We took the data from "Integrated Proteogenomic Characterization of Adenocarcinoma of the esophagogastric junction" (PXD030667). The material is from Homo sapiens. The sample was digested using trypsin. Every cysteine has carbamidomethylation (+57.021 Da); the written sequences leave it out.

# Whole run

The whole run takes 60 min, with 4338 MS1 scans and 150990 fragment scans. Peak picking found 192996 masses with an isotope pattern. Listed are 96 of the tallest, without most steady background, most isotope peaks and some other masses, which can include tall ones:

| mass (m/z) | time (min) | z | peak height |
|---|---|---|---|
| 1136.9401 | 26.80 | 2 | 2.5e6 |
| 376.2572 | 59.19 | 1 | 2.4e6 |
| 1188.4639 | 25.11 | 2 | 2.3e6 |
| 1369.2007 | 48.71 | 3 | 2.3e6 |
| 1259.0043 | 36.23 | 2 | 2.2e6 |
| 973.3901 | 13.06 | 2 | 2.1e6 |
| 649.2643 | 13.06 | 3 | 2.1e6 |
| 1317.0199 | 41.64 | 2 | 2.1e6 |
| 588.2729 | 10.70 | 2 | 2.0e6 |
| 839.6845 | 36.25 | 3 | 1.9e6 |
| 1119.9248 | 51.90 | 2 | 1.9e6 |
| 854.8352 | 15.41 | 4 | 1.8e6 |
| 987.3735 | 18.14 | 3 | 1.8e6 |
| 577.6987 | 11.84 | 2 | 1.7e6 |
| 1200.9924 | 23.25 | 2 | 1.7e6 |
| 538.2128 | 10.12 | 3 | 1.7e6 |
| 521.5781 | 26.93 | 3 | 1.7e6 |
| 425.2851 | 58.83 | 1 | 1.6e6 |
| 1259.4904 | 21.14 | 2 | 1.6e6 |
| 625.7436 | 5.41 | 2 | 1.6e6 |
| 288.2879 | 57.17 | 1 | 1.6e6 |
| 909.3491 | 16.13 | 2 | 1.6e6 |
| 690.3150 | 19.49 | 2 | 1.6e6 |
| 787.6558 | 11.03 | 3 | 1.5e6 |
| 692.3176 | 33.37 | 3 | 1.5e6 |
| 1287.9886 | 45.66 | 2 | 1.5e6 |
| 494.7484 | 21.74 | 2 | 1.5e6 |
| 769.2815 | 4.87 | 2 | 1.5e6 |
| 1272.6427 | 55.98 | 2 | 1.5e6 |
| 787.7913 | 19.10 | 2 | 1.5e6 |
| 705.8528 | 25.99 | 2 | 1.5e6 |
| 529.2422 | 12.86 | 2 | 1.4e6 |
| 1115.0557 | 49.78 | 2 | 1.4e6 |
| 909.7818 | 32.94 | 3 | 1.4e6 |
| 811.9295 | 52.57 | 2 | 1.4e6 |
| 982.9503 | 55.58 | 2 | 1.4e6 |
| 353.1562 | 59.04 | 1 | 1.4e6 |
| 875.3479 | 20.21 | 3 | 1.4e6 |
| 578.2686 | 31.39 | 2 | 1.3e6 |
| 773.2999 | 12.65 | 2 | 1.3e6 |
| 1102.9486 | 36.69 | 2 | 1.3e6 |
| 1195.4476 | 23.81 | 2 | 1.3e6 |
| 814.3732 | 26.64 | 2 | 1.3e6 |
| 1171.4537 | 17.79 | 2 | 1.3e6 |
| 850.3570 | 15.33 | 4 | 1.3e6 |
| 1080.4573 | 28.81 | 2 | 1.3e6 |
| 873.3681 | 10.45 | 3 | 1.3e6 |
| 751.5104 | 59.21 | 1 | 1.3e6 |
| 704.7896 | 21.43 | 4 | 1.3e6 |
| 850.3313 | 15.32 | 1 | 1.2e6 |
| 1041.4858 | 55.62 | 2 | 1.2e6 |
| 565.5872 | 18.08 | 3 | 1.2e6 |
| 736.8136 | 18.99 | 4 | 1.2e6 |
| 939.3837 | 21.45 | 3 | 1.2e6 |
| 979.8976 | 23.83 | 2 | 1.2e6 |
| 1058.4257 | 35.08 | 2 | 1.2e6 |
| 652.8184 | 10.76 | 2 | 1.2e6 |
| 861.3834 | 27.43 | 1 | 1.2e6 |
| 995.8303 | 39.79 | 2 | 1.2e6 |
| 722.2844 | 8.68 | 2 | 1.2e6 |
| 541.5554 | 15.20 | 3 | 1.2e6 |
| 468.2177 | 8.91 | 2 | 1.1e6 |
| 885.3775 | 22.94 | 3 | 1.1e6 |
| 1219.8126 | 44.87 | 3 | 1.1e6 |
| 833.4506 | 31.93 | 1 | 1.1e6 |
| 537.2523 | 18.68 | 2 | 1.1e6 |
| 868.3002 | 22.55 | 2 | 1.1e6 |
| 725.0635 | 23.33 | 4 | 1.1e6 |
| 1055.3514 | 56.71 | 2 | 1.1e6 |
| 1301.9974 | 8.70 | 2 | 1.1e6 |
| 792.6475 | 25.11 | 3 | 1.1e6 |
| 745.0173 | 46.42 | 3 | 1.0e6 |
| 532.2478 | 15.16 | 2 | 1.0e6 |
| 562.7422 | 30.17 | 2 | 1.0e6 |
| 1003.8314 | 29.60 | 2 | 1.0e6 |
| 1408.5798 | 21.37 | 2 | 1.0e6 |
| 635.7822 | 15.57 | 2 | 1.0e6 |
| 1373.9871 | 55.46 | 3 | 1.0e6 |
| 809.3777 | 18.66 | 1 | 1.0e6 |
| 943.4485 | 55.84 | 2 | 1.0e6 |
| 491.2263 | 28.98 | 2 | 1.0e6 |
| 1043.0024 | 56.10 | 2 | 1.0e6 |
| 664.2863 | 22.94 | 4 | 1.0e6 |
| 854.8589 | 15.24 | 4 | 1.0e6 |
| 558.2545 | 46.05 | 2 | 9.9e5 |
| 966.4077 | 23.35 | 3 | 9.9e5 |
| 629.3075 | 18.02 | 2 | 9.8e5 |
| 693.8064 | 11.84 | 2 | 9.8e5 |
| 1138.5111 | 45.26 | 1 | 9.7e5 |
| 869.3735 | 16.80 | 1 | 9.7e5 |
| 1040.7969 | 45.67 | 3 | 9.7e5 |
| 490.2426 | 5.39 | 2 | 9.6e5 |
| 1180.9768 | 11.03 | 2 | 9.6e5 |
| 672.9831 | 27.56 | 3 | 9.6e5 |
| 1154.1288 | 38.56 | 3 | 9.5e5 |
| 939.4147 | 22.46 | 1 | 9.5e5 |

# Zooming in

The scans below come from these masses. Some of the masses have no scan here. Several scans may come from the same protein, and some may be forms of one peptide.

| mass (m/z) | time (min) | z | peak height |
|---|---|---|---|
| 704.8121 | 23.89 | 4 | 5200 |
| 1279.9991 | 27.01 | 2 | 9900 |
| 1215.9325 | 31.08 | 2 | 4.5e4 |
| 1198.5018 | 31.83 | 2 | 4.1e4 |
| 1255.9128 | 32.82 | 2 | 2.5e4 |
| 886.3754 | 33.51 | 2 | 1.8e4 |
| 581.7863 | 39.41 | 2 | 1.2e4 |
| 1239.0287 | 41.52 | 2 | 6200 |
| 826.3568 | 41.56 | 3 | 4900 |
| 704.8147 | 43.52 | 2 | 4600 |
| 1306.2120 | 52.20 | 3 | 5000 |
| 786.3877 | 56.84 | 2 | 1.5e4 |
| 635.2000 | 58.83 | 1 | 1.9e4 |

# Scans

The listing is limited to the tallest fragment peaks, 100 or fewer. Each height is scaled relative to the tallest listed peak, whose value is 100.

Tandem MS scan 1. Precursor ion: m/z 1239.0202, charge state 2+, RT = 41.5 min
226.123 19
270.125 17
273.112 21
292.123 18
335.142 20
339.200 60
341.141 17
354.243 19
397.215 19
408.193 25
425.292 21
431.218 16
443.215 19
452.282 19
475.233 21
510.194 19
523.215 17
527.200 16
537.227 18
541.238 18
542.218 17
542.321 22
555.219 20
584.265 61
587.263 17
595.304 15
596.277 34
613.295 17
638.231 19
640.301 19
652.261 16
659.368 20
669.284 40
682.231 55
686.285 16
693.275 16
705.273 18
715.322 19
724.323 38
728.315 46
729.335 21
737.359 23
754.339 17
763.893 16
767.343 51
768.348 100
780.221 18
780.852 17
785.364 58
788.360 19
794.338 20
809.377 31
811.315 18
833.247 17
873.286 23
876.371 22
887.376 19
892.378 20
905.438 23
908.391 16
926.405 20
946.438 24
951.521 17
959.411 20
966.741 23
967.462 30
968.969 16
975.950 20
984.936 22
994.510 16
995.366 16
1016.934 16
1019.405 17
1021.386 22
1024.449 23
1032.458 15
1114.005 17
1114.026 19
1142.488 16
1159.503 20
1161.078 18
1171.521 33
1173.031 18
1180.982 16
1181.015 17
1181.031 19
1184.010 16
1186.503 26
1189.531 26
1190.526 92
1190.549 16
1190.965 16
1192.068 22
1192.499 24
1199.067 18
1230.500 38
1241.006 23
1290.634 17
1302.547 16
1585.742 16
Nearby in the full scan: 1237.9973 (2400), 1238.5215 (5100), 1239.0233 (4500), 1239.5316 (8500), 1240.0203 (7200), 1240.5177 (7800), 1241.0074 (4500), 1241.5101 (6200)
Peptide: DGEQPQILLEDS(ph)SAGEDSVHDR - 30%; DGEQPQILLEDSS(ph)AGEDSVHDR - 25%
Too few site-determining ions to place the modification firmly.
From: Ubiquitin carboxyl-terminal hydrolase 47 (USP47, Q96K76), if the peptide is right
Assigned peaks under the best match: 273.11 -> y2-NH3, 527.20 -> b5, 595.30 -> y5-H2O, 596.28 -> y5-NH3, 613.30 -> y5, 638.23 -> b6-NH3, 693.28 -> y13-H3PO4 2+, 728.32 -> y6, 768.35 -> b7, 994.51 -> b9, 1024.45 -> y18 2+, 1230.50 -> precursor-NH3 2+

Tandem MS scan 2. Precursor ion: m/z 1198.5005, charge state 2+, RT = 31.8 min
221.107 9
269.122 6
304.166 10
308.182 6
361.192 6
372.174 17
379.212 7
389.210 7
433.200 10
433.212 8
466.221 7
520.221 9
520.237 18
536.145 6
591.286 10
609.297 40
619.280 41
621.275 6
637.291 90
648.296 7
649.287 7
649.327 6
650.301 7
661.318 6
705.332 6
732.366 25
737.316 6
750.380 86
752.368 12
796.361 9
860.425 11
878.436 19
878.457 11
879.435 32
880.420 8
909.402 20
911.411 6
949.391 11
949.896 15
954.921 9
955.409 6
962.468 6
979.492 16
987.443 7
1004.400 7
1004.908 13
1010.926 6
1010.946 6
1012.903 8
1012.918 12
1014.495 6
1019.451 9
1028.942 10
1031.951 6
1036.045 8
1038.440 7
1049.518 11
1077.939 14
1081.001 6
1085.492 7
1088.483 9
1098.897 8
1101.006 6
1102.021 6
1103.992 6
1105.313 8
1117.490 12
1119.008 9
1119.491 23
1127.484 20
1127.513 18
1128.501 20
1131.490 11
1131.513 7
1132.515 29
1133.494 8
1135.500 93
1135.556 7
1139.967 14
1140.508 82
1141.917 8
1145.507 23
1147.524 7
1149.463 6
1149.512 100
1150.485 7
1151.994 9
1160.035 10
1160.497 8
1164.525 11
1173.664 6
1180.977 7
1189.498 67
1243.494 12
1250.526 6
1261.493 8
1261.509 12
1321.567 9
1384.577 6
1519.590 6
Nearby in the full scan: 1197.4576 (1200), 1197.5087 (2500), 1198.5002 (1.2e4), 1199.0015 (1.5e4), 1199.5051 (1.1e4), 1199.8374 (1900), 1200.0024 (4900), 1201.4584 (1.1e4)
Peptide: ELEQHIQTS(ph)DPENFQSEER - 75%; ELEQHIQT(ph)SDPENFQSEER - 25%
Too few site-determining ions to place the modification firmly.
From: Ubiquitin carboxyl-terminal hydrolase 47 (USP47, Q96K76)
Assigned peaks under the best match: 304.17 -> y2, 372.17 -> b3, 433.20 -> y3, 520.24 -> y4, 609.30 -> a5, 619.28 -> b5-H2O, 637.29 -> b5, 648.30 -> y5, 732.37 -> b6-H2O, 750.38 -> b6, 860.43 -> b7-H2O, 878.44 -> b7, 909.40 -> y7, 962.47 -> b8-NH3, 979.49 -> b8, 1004.40 -> y16-NH3 2+, 1004.91 -> y16-NH3 2+ iso1, 1012.92 -> y16 2+, 1038.44 -> y8, 1117.49 -> y9-H2O, 1135.50 -> y9, 1149.51 -> precursor-H3PO4 2+, 1189.50 -> precursor-H2O 2+, 1243.49 -> b10-H2O, 1250.53 -> y10, 1261.51 -> b10

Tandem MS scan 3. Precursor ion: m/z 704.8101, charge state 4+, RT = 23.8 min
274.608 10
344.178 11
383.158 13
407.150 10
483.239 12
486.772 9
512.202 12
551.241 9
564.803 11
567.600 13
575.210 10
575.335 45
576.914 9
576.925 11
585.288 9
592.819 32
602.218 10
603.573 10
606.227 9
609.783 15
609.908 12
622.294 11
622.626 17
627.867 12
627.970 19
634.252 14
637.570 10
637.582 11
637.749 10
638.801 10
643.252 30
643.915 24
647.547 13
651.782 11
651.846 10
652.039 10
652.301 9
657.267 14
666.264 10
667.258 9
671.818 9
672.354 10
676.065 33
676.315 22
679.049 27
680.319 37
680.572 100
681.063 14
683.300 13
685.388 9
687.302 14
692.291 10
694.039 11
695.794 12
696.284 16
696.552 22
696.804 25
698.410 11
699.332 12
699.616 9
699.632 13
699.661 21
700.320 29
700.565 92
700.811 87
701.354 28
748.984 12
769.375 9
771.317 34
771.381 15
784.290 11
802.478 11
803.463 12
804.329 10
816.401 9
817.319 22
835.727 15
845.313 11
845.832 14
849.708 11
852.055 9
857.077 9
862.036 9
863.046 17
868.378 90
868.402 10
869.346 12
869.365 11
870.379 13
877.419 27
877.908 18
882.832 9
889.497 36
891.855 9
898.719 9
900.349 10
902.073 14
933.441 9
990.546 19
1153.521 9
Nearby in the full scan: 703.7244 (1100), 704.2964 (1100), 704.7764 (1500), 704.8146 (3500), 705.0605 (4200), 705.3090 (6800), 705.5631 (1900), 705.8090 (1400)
Peptide: NVGERS(ph)PDQSEHTDGHTSVQSVIEK - 90%
From: TNFAIP3-interacting protein 2 (TNIP2, Q8NFZ5)
Assigned peaks: 383.16 -> b4-NH3, 486.77 -> y9-H2O 2+, 575.34 -> y5, 585.29 -> y16 3+, 592.82 -> y11 2+, 627.97 -> y17 3+, 643.25 -> b17 3+, 680.32 -> precursor-H3PO4 4+, 680.57 -> precursor-H3PO4 4+ iso1, 685.39 -> y6-H2O, 700.32 -> precursor-H2O 4+, 700.57 -> precursor-NH3 4+, 700.81 -> precursor-NH3 4+ iso1, 769.38 -> y14 2+, 802.48 -> y7, 845.31 -> b15 2+, 868.38 -> y23 3+, 868.40 -> y16-H2O 2+, 877.42 -> y16 2+, 889.50 -> y8, 990.55 -> y9

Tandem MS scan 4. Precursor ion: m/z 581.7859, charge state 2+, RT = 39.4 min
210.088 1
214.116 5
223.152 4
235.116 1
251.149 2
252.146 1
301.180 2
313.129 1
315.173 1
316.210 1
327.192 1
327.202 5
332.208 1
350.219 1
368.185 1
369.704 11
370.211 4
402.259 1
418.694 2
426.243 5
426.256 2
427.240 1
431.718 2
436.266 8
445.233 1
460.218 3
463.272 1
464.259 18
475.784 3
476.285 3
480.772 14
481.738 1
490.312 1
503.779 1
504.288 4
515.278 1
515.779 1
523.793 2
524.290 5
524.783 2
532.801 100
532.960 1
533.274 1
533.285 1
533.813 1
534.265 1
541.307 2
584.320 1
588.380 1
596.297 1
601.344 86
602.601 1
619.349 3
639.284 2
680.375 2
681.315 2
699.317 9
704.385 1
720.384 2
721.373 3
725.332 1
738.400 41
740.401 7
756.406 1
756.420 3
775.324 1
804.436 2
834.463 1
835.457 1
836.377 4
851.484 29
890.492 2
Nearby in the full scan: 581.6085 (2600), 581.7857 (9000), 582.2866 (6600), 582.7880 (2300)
Peptide: NVIHPFLS(ph)R - 99%
From: Valine--tRNA ligase (VARS1, P26640)
Assigned peaks: 214.12 -> b2, 223.15 -> int(IH-CO), 235.12 -> int(HP), 251.15 -> int(IH), 301.18 -> y5-H3PO4 2+, 327.20 -> b3, 350.22 -> int(VIH), 369.70 -> y6-H3PO4 2+, 418.69 -> y6 2+, 426.24 -> y7-H3PO4 2+, 436.27 -> a4, 464.26 -> b4, 475.78 -> y8-H3PO4 2+, 476.29 -> y8-H3PO4 2+ iso1, 504.29 -> y4-H3PO4, 532.80 -> precursor-H3PO4 2+, 601.34 -> y5-H3PO4, 681.32 -> y5-H2O, 699.32 -> y5, 738.40 -> y6-H3PO4, 804.44 -> b7-NH3, 836.38 -> y6, 851.48 -> y7-H3PO4, 890.49 -> b8-H3PO4

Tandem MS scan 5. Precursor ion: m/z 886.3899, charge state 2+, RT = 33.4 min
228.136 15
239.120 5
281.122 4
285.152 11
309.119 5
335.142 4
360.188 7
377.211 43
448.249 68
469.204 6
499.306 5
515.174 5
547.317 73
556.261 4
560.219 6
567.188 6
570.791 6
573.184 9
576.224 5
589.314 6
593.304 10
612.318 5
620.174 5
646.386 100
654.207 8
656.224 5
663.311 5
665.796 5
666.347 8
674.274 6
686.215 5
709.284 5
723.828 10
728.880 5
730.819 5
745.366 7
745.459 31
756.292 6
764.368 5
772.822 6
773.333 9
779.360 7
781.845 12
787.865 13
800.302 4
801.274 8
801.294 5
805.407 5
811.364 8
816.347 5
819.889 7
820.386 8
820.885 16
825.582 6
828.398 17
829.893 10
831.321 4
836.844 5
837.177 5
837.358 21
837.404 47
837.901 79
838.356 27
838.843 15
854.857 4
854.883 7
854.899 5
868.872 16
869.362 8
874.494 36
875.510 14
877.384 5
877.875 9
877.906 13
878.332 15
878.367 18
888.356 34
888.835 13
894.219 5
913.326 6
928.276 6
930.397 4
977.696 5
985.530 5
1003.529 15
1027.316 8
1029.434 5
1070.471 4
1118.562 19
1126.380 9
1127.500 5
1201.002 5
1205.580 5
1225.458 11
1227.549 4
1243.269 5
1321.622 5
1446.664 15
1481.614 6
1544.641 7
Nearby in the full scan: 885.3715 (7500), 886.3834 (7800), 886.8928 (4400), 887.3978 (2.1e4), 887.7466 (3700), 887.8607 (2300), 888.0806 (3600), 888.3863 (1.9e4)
Peptide: VQGS(ph)DSDEEVVVATTR - 90%; VQGSDS(ph)DEEVVVATTR - 10%
Too few site-determining ions to place the modification firmly.
From: Valine--tRNA ligase (VARS1, P26640)
Assigned peaks under the best match: 228.14 -> b2, 285.15 -> b3, 360.19 -> y3-NH3, 377.21 -> y3, 448.25 -> y4, 469.20 -> b5-H3PO4, 547.32 -> y5, 567.19 -> b5, 646.39 -> y6, 654.21 -> b6, 723.83 -> y14-H3PO4 2+, 745.46 -> y7, 772.82 -> y14 2+, 787.87 -> y15-H3PO4 2+, 800.30 -> b8-H3PO4, 836.84 -> y15 2+, 837.40 -> precursor-H3PO4 2+, 837.90 -> precursor-H3PO4 2+ iso1, 874.49 -> y8, 877.38 -> precursor-H2O 2+, 877.88 -> precursor-NH3 2+, 985.53 -> y9-H2O, 1003.53 -> y9, 1027.32 -> b9, 1118.56 -> y10, 1126.38 -> b10, 1127.50 -> b11-H3PO4, 1205.58 -> y11, 1225.46 -> b11, 1446.66 -> y14-H3PO4, 1544.64 -> y14

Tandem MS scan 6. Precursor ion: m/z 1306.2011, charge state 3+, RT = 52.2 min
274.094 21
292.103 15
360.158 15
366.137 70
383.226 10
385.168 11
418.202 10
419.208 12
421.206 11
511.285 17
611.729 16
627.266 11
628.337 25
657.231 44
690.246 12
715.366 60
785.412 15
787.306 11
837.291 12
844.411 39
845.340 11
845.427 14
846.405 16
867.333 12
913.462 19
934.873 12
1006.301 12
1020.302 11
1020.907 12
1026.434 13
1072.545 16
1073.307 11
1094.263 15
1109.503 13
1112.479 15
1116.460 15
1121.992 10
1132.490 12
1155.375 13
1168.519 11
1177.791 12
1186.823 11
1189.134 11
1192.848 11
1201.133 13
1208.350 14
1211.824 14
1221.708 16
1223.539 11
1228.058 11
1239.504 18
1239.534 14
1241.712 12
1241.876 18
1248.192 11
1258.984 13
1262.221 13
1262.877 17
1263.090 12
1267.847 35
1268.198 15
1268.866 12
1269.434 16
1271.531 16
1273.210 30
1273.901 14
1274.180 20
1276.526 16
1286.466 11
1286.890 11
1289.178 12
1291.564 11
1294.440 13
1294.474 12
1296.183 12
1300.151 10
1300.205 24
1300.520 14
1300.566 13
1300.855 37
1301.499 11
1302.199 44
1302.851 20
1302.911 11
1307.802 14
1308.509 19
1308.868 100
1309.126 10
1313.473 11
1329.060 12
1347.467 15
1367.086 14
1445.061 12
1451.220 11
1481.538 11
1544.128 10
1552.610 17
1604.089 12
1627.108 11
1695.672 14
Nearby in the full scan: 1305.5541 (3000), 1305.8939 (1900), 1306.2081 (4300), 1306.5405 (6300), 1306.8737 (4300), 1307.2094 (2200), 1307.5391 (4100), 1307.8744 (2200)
Peptide: no peptide assigned

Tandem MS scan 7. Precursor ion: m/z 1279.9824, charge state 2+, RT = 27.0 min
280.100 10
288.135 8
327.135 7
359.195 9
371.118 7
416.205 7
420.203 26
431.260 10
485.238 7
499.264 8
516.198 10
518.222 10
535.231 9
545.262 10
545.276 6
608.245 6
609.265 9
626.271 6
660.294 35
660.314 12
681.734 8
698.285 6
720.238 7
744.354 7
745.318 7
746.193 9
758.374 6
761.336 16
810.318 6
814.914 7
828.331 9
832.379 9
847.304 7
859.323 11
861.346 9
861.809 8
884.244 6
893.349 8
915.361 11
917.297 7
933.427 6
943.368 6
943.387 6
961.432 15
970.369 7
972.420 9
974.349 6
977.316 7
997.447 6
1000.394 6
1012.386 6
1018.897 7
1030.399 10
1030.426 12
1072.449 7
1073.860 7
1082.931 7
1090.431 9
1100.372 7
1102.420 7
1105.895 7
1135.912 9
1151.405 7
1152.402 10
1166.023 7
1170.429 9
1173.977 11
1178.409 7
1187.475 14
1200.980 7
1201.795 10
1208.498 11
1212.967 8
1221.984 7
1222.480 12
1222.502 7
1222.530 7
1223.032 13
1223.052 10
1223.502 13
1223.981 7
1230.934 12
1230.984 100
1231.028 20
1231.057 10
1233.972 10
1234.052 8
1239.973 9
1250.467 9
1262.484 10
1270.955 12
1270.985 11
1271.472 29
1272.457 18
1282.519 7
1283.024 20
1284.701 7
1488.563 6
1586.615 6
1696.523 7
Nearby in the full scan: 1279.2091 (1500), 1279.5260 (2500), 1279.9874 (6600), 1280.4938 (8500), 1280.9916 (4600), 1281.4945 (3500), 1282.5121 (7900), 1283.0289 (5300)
Peptide: KETWDTAEEDS(ph)GTDSEYDESGK - 45%; KETWDTAEEDSGTDS(ph)EYDESGK - 40%; KETWDTAEEDSGT(ph)DSEYDESGK - 15%
Too few site-determining ions to place the modification firmly.
From: Ubiquitin carboxyl-terminal hydrolase 47 (USP47, Q96K76)
Assigned peaks under the best match: 359.20 -> b3, 420.20 -> y4, 535.23 -> y5, 545.28 -> b4, 660.29 -> b5, 698.29 -> y6, 761.34 -> b6, 810.32 -> y7-NH3, 832.38 -> b7, 933.43 -> a8, 961.43 -> b8, 1012.39 -> y9-NH3, 1072.45 -> b9-H2O, 1102.42 -> y20-H3PO4 2+, 1151.41 -> y20 2+, 1170.43 -> y11-NH3, 1178.41 -> b20 2+, 1187.48 -> y11, 1230.98 -> precursor-H3PO4 2+, 1270.99 -> precursor-H2O 2+, 1271.47 -> precursor-NH3 2+

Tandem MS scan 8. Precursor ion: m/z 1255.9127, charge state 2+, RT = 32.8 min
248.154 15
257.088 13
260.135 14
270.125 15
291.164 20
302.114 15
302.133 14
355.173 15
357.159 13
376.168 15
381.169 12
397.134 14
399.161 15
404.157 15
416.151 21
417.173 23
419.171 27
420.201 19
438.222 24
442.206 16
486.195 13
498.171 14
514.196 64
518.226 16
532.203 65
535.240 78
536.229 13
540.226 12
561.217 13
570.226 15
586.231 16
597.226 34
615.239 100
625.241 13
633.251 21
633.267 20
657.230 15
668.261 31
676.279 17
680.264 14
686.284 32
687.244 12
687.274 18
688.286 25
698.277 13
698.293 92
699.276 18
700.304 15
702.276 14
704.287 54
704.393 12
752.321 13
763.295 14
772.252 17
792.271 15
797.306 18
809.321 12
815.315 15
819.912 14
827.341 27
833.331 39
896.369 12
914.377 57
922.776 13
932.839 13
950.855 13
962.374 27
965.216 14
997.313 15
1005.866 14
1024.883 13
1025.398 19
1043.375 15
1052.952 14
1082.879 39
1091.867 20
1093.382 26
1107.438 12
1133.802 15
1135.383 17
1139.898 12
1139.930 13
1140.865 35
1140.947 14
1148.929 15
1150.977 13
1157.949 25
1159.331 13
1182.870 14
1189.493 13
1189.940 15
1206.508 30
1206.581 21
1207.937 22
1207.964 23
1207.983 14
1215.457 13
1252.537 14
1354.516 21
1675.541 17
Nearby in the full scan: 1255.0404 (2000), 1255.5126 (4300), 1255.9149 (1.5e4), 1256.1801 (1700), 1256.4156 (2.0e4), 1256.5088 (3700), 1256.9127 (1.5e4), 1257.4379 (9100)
Peptide: ETWDTAEEDS(ph)GT(ph)DSEYDESGK - 80%; ETWDTAEEDS(ph)GTDS(ph)EYDESGK - 15%
Too few site-determining ions to place the modification firmly.
From: Ubiquitin carboxyl-terminal hydrolase 47 (USP47, Q96K76)
Assigned peaks under the best match: 291.16 -> y3, 302.13 -> int(TAE), 399.16 -> b3-H2O, 417.17 -> b3, 420.20 -> y4, 514.20 -> b4-H2O, 532.20 -> b4, 535.24 -> y5, 615.24 -> b5-H2O, 633.25 -> b5, 686.28 -> b6-H2O, 698.29 -> y6, 704.29 -> b6, 809.32 -> y7-H2O, 815.32 -> b7-H2O, 827.34 -> y7, 833.33 -> b7, 896.37 -> y8-H2O, 914.38 -> y8, 962.37 -> b8, 1091.87 -> y19-H3PO4 2+, 1140.87 -> y19 2+, 1182.87 -> y20-NH3 2+

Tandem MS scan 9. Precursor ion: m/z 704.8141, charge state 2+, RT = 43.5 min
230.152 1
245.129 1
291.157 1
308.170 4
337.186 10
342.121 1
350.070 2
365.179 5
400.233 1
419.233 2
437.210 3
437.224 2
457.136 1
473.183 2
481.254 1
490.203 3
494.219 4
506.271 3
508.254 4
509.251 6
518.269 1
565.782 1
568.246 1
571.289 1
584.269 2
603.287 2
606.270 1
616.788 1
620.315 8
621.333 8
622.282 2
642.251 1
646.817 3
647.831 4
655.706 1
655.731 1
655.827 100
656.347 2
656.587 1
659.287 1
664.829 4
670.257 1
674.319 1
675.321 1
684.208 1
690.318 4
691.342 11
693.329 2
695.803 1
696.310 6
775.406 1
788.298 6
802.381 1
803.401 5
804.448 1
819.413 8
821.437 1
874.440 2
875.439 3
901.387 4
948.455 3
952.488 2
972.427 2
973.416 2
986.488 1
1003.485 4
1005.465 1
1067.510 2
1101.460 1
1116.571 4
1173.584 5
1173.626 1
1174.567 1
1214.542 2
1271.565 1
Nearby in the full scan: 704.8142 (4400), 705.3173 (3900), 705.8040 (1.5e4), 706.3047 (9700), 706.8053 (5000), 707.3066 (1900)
Peptide: HGLEAISIMDS(ph)R - 99%
From: Valine--tRNA ligase (VARS1, P26640)
Assigned peaks: 245.13 -> int(IM), 308.17 -> b3, 342.12 -> y2, 437.21 -> b4, 457.14 -> y3, 490.20 -> y4-H3PO4, 508.25 -> b5, 603.29 -> y5-H3PO4, 621.33 -> b6, 655.83 -> precursor-H3PO4 2+, 690.32 -> y6-H3PO4, 695.80 -> precursor-H2O 2+, 696.31 -> precursor-NH3 2+, 788.30 -> y6, 803.40 -> y7-H3PO4, 821.44 -> b8, 874.44 -> y8-H3PO4, 875.44 -> y8-H3PO4 iso1, 901.39 -> y7, 952.49 -> b9, 972.43 -> y8, 1003.49 -> y9-H3PO4, 1067.51 -> b10, 1101.46 -> y9, 1116.57 -> y10-H3PO4, 1173.58 -> y11-H3PO4, 1214.54 -> y10, 1271.57 -> y11

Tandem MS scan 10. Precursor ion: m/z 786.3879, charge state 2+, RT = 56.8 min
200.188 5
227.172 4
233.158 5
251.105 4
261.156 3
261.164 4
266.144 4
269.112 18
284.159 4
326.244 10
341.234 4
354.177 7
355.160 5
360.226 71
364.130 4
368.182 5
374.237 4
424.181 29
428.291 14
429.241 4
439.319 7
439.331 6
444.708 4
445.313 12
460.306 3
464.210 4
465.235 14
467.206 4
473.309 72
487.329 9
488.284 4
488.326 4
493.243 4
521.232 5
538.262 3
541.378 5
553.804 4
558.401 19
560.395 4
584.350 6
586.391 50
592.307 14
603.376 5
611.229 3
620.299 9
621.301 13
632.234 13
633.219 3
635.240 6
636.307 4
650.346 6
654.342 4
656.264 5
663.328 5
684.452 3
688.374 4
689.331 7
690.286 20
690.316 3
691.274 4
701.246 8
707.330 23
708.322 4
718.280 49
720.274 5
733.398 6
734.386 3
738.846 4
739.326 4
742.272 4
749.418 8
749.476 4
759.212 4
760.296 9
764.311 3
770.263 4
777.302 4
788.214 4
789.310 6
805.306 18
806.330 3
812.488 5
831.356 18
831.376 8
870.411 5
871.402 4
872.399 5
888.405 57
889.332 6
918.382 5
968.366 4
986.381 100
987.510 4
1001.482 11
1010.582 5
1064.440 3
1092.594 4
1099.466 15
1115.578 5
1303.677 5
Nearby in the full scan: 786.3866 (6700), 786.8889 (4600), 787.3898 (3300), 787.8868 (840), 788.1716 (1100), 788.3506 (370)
Peptide: LFVLLPEQS(ph)PVSY - 99%
From: Ubiquitin carboxyl-terminal hydrolase 47 (USP47, Q96K76)
Assigned peaks: 227.17 -> int(LL), 251.11 -> y2-H2O, 261.16 -> b2, 269.11 -> y2, 284.16 -> int(PVS), 326.24 -> int(VLL), 355.16 -> int(PEQ), 360.23 -> b3, 368.18 -> y3, 445.31 -> a4, 465.24 -> y4, 473.31 -> b4, 558.40 -> a5, 586.39 -> b5, 632.23 -> y5, 718.28 -> int(PEQS(ph)PV), 742.27 -> y6-H2O, 760.30 -> y6, 812.49 -> b7, 888.41 -> y8-H3PO4, 889.33 -> y7, 968.37 -> y8-H2O, 986.38 -> y8, 1001.48 -> y9-H3PO4, 1099.47 -> y9, 1303.68 -> b11

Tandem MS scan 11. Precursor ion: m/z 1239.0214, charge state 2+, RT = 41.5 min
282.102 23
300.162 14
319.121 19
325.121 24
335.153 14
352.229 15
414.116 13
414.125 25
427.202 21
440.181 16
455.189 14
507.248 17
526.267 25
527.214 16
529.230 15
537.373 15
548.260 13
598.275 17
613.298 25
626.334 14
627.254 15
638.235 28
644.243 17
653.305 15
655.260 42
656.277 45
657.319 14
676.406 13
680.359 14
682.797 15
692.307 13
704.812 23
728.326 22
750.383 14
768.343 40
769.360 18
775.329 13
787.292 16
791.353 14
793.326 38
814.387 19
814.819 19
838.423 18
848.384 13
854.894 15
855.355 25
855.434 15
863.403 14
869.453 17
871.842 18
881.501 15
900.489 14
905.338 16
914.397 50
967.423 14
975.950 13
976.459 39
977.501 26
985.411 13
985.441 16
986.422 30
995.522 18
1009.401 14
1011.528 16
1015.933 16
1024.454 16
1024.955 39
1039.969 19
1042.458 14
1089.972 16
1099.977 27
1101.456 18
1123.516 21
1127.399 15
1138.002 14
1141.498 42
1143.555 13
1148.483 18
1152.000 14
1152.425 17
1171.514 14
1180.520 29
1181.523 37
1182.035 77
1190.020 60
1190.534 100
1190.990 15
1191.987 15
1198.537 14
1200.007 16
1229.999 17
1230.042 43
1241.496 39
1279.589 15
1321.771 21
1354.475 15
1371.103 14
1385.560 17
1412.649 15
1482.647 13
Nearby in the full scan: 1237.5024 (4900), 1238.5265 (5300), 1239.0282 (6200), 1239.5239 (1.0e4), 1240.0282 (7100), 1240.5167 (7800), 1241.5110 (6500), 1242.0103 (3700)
Peptide: DGEQPQILLEDSS(ph)AGEDSVHDR - 90%; DGEQPQILLEDS(ph)SAGEDSVHDR - 5%
Too few site-determining ions to place the modification firmly.
From: Ubiquitin carboxyl-terminal hydrolase 47 (USP47, Q96K76)
Assigned peaks under the best match: 427.20 -> y3, 526.27 -> y4, 527.21 -> b5, 613.30 -> y5, 638.24 -> b6-NH3, 655.26 -> b6, 728.33 -> y6, 768.34 -> b7, 855.36 -> y15 2+, 914.40 -> y8, 967.42 -> y9-H2O, 977.50 -> b9-NH3, 985.44 -> y9, 1015.93 -> y18-NH3 2+, 1024.45 -> y18 2+, 1141.50 -> y11-H3PO4, 1152.43 -> y10, 1181.52 -> y21 2+, 1190.02 -> precursor-H3PO4 2+, 1230.04 -> precursor-H2O 2+, 1354.48 -> y12, 1385.56 -> y13-H3PO4

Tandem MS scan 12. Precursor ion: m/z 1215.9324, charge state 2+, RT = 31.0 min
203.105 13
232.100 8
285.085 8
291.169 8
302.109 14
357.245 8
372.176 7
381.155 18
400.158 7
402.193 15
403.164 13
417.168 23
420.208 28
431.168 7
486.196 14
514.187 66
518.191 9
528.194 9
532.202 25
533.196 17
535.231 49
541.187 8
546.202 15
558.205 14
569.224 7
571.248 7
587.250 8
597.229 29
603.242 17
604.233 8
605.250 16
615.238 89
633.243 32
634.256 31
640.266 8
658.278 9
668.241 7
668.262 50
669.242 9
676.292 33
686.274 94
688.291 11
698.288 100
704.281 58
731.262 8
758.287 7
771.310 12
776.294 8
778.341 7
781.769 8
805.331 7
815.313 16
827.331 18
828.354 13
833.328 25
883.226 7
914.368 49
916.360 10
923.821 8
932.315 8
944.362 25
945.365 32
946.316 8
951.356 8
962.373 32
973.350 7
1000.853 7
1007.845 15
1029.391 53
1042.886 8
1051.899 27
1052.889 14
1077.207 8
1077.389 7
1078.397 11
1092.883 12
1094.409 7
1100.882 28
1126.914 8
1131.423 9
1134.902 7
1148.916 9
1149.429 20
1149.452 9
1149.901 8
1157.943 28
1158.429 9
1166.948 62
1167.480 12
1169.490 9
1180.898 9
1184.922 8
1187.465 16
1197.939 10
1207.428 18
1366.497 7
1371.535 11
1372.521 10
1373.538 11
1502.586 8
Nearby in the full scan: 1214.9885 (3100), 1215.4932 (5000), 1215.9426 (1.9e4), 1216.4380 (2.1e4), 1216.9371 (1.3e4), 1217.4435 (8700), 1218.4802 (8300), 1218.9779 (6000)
Peptide: ETWDTAEEDS(ph)GTDSEYDESGK - 99%
From: Ubiquitin carboxyl-terminal hydrolase 47 (USP47, Q96K76)
Assigned peaks: 203.11 -> a2, 291.17 -> y3, 402.19 -> y4-H2O, 417.17 -> b3, 420.21 -> y4, 514.19 -> b4-H2O, 532.20 -> b4, 535.23 -> y5, 605.25 -> a5, 615.24 -> b5-H2O, 633.24 -> b5, 676.29 -> a6, 686.27 -> b6-H2O, 698.29 -> y6, 704.28 -> b6, 805.33 -> a7, 815.31 -> b7-H2O, 827.33 -> y7, 833.33 -> b7, 914.37 -> y8, 944.36 -> b8-H2O, 962.37 -> b8, 1007.85 -> y18 2+, 1029.39 -> y9, 1051.90 -> y19-H3PO4 2+, 1077.39 -> b9, 1100.88 -> y19 2+, 1166.95 -> precursor-H3PO4 2+, 1187.47 -> y11, 1207.43 -> precursor-NH3 2+, 1371.54 -> y13-H3PO4

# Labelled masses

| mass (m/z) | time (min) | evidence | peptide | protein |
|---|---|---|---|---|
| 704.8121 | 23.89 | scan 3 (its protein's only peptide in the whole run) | NVGERS(ph)PDQSEHTDGHTSVQSVIEK | TNIP2 (rests on one peptide) |
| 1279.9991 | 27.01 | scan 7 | KETWDTAEEDS(ph)GTDSEYDESGK (site uncertain) | USP47 |
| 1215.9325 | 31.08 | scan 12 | ETWDTAEEDS(ph)GTDSEYDESGK | USP47 |
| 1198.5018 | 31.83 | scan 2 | ELEQHIQTS(ph)DPENFQSEER (site uncertain) | USP47 |
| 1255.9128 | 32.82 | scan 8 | ETWDTAEEDS(ph)GT(ph)DSEYDESGK (site uncertain) | USP47 |
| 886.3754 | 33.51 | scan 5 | VQGS(ph)DSDEEVVVATTR (site uncertain) | VARS1 |
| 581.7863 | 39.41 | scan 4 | NVIHPFLS(ph)R | VARS1 |
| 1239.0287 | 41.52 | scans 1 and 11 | DGEQPQILLEDSS(ph)AGEDSVHDR (site uncertain) | USP47 |
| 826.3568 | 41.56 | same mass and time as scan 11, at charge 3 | DGEQPQILLEDSS(ph)AGEDSVHDR (site uncertain) | USP47 |
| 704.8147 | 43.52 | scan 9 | HGLEAISIMDS(ph)R | VARS1 |
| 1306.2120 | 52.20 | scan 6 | unknown | - |
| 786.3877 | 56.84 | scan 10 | LFVLLPEQS(ph)PVSY | USP47 |
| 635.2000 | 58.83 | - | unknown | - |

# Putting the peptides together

- Scans 2, 7, 8, 10, 11 and 12: 5 peptides of Ubiquitin carboxyl-terminal hydrolase 47 (USP47, Q96K76). These scans cover residues 131-152, 824-836, 925-943 and 1003-1024 of its 1375 residues. Scan 1 may belong here too.
- Scans 4, 5 and 9: 3 peptides of Valine--tRNA ligase (VARS1, P26640). These scans cover residues 522-537, 563-571 and 607-618 of its 1264 residues.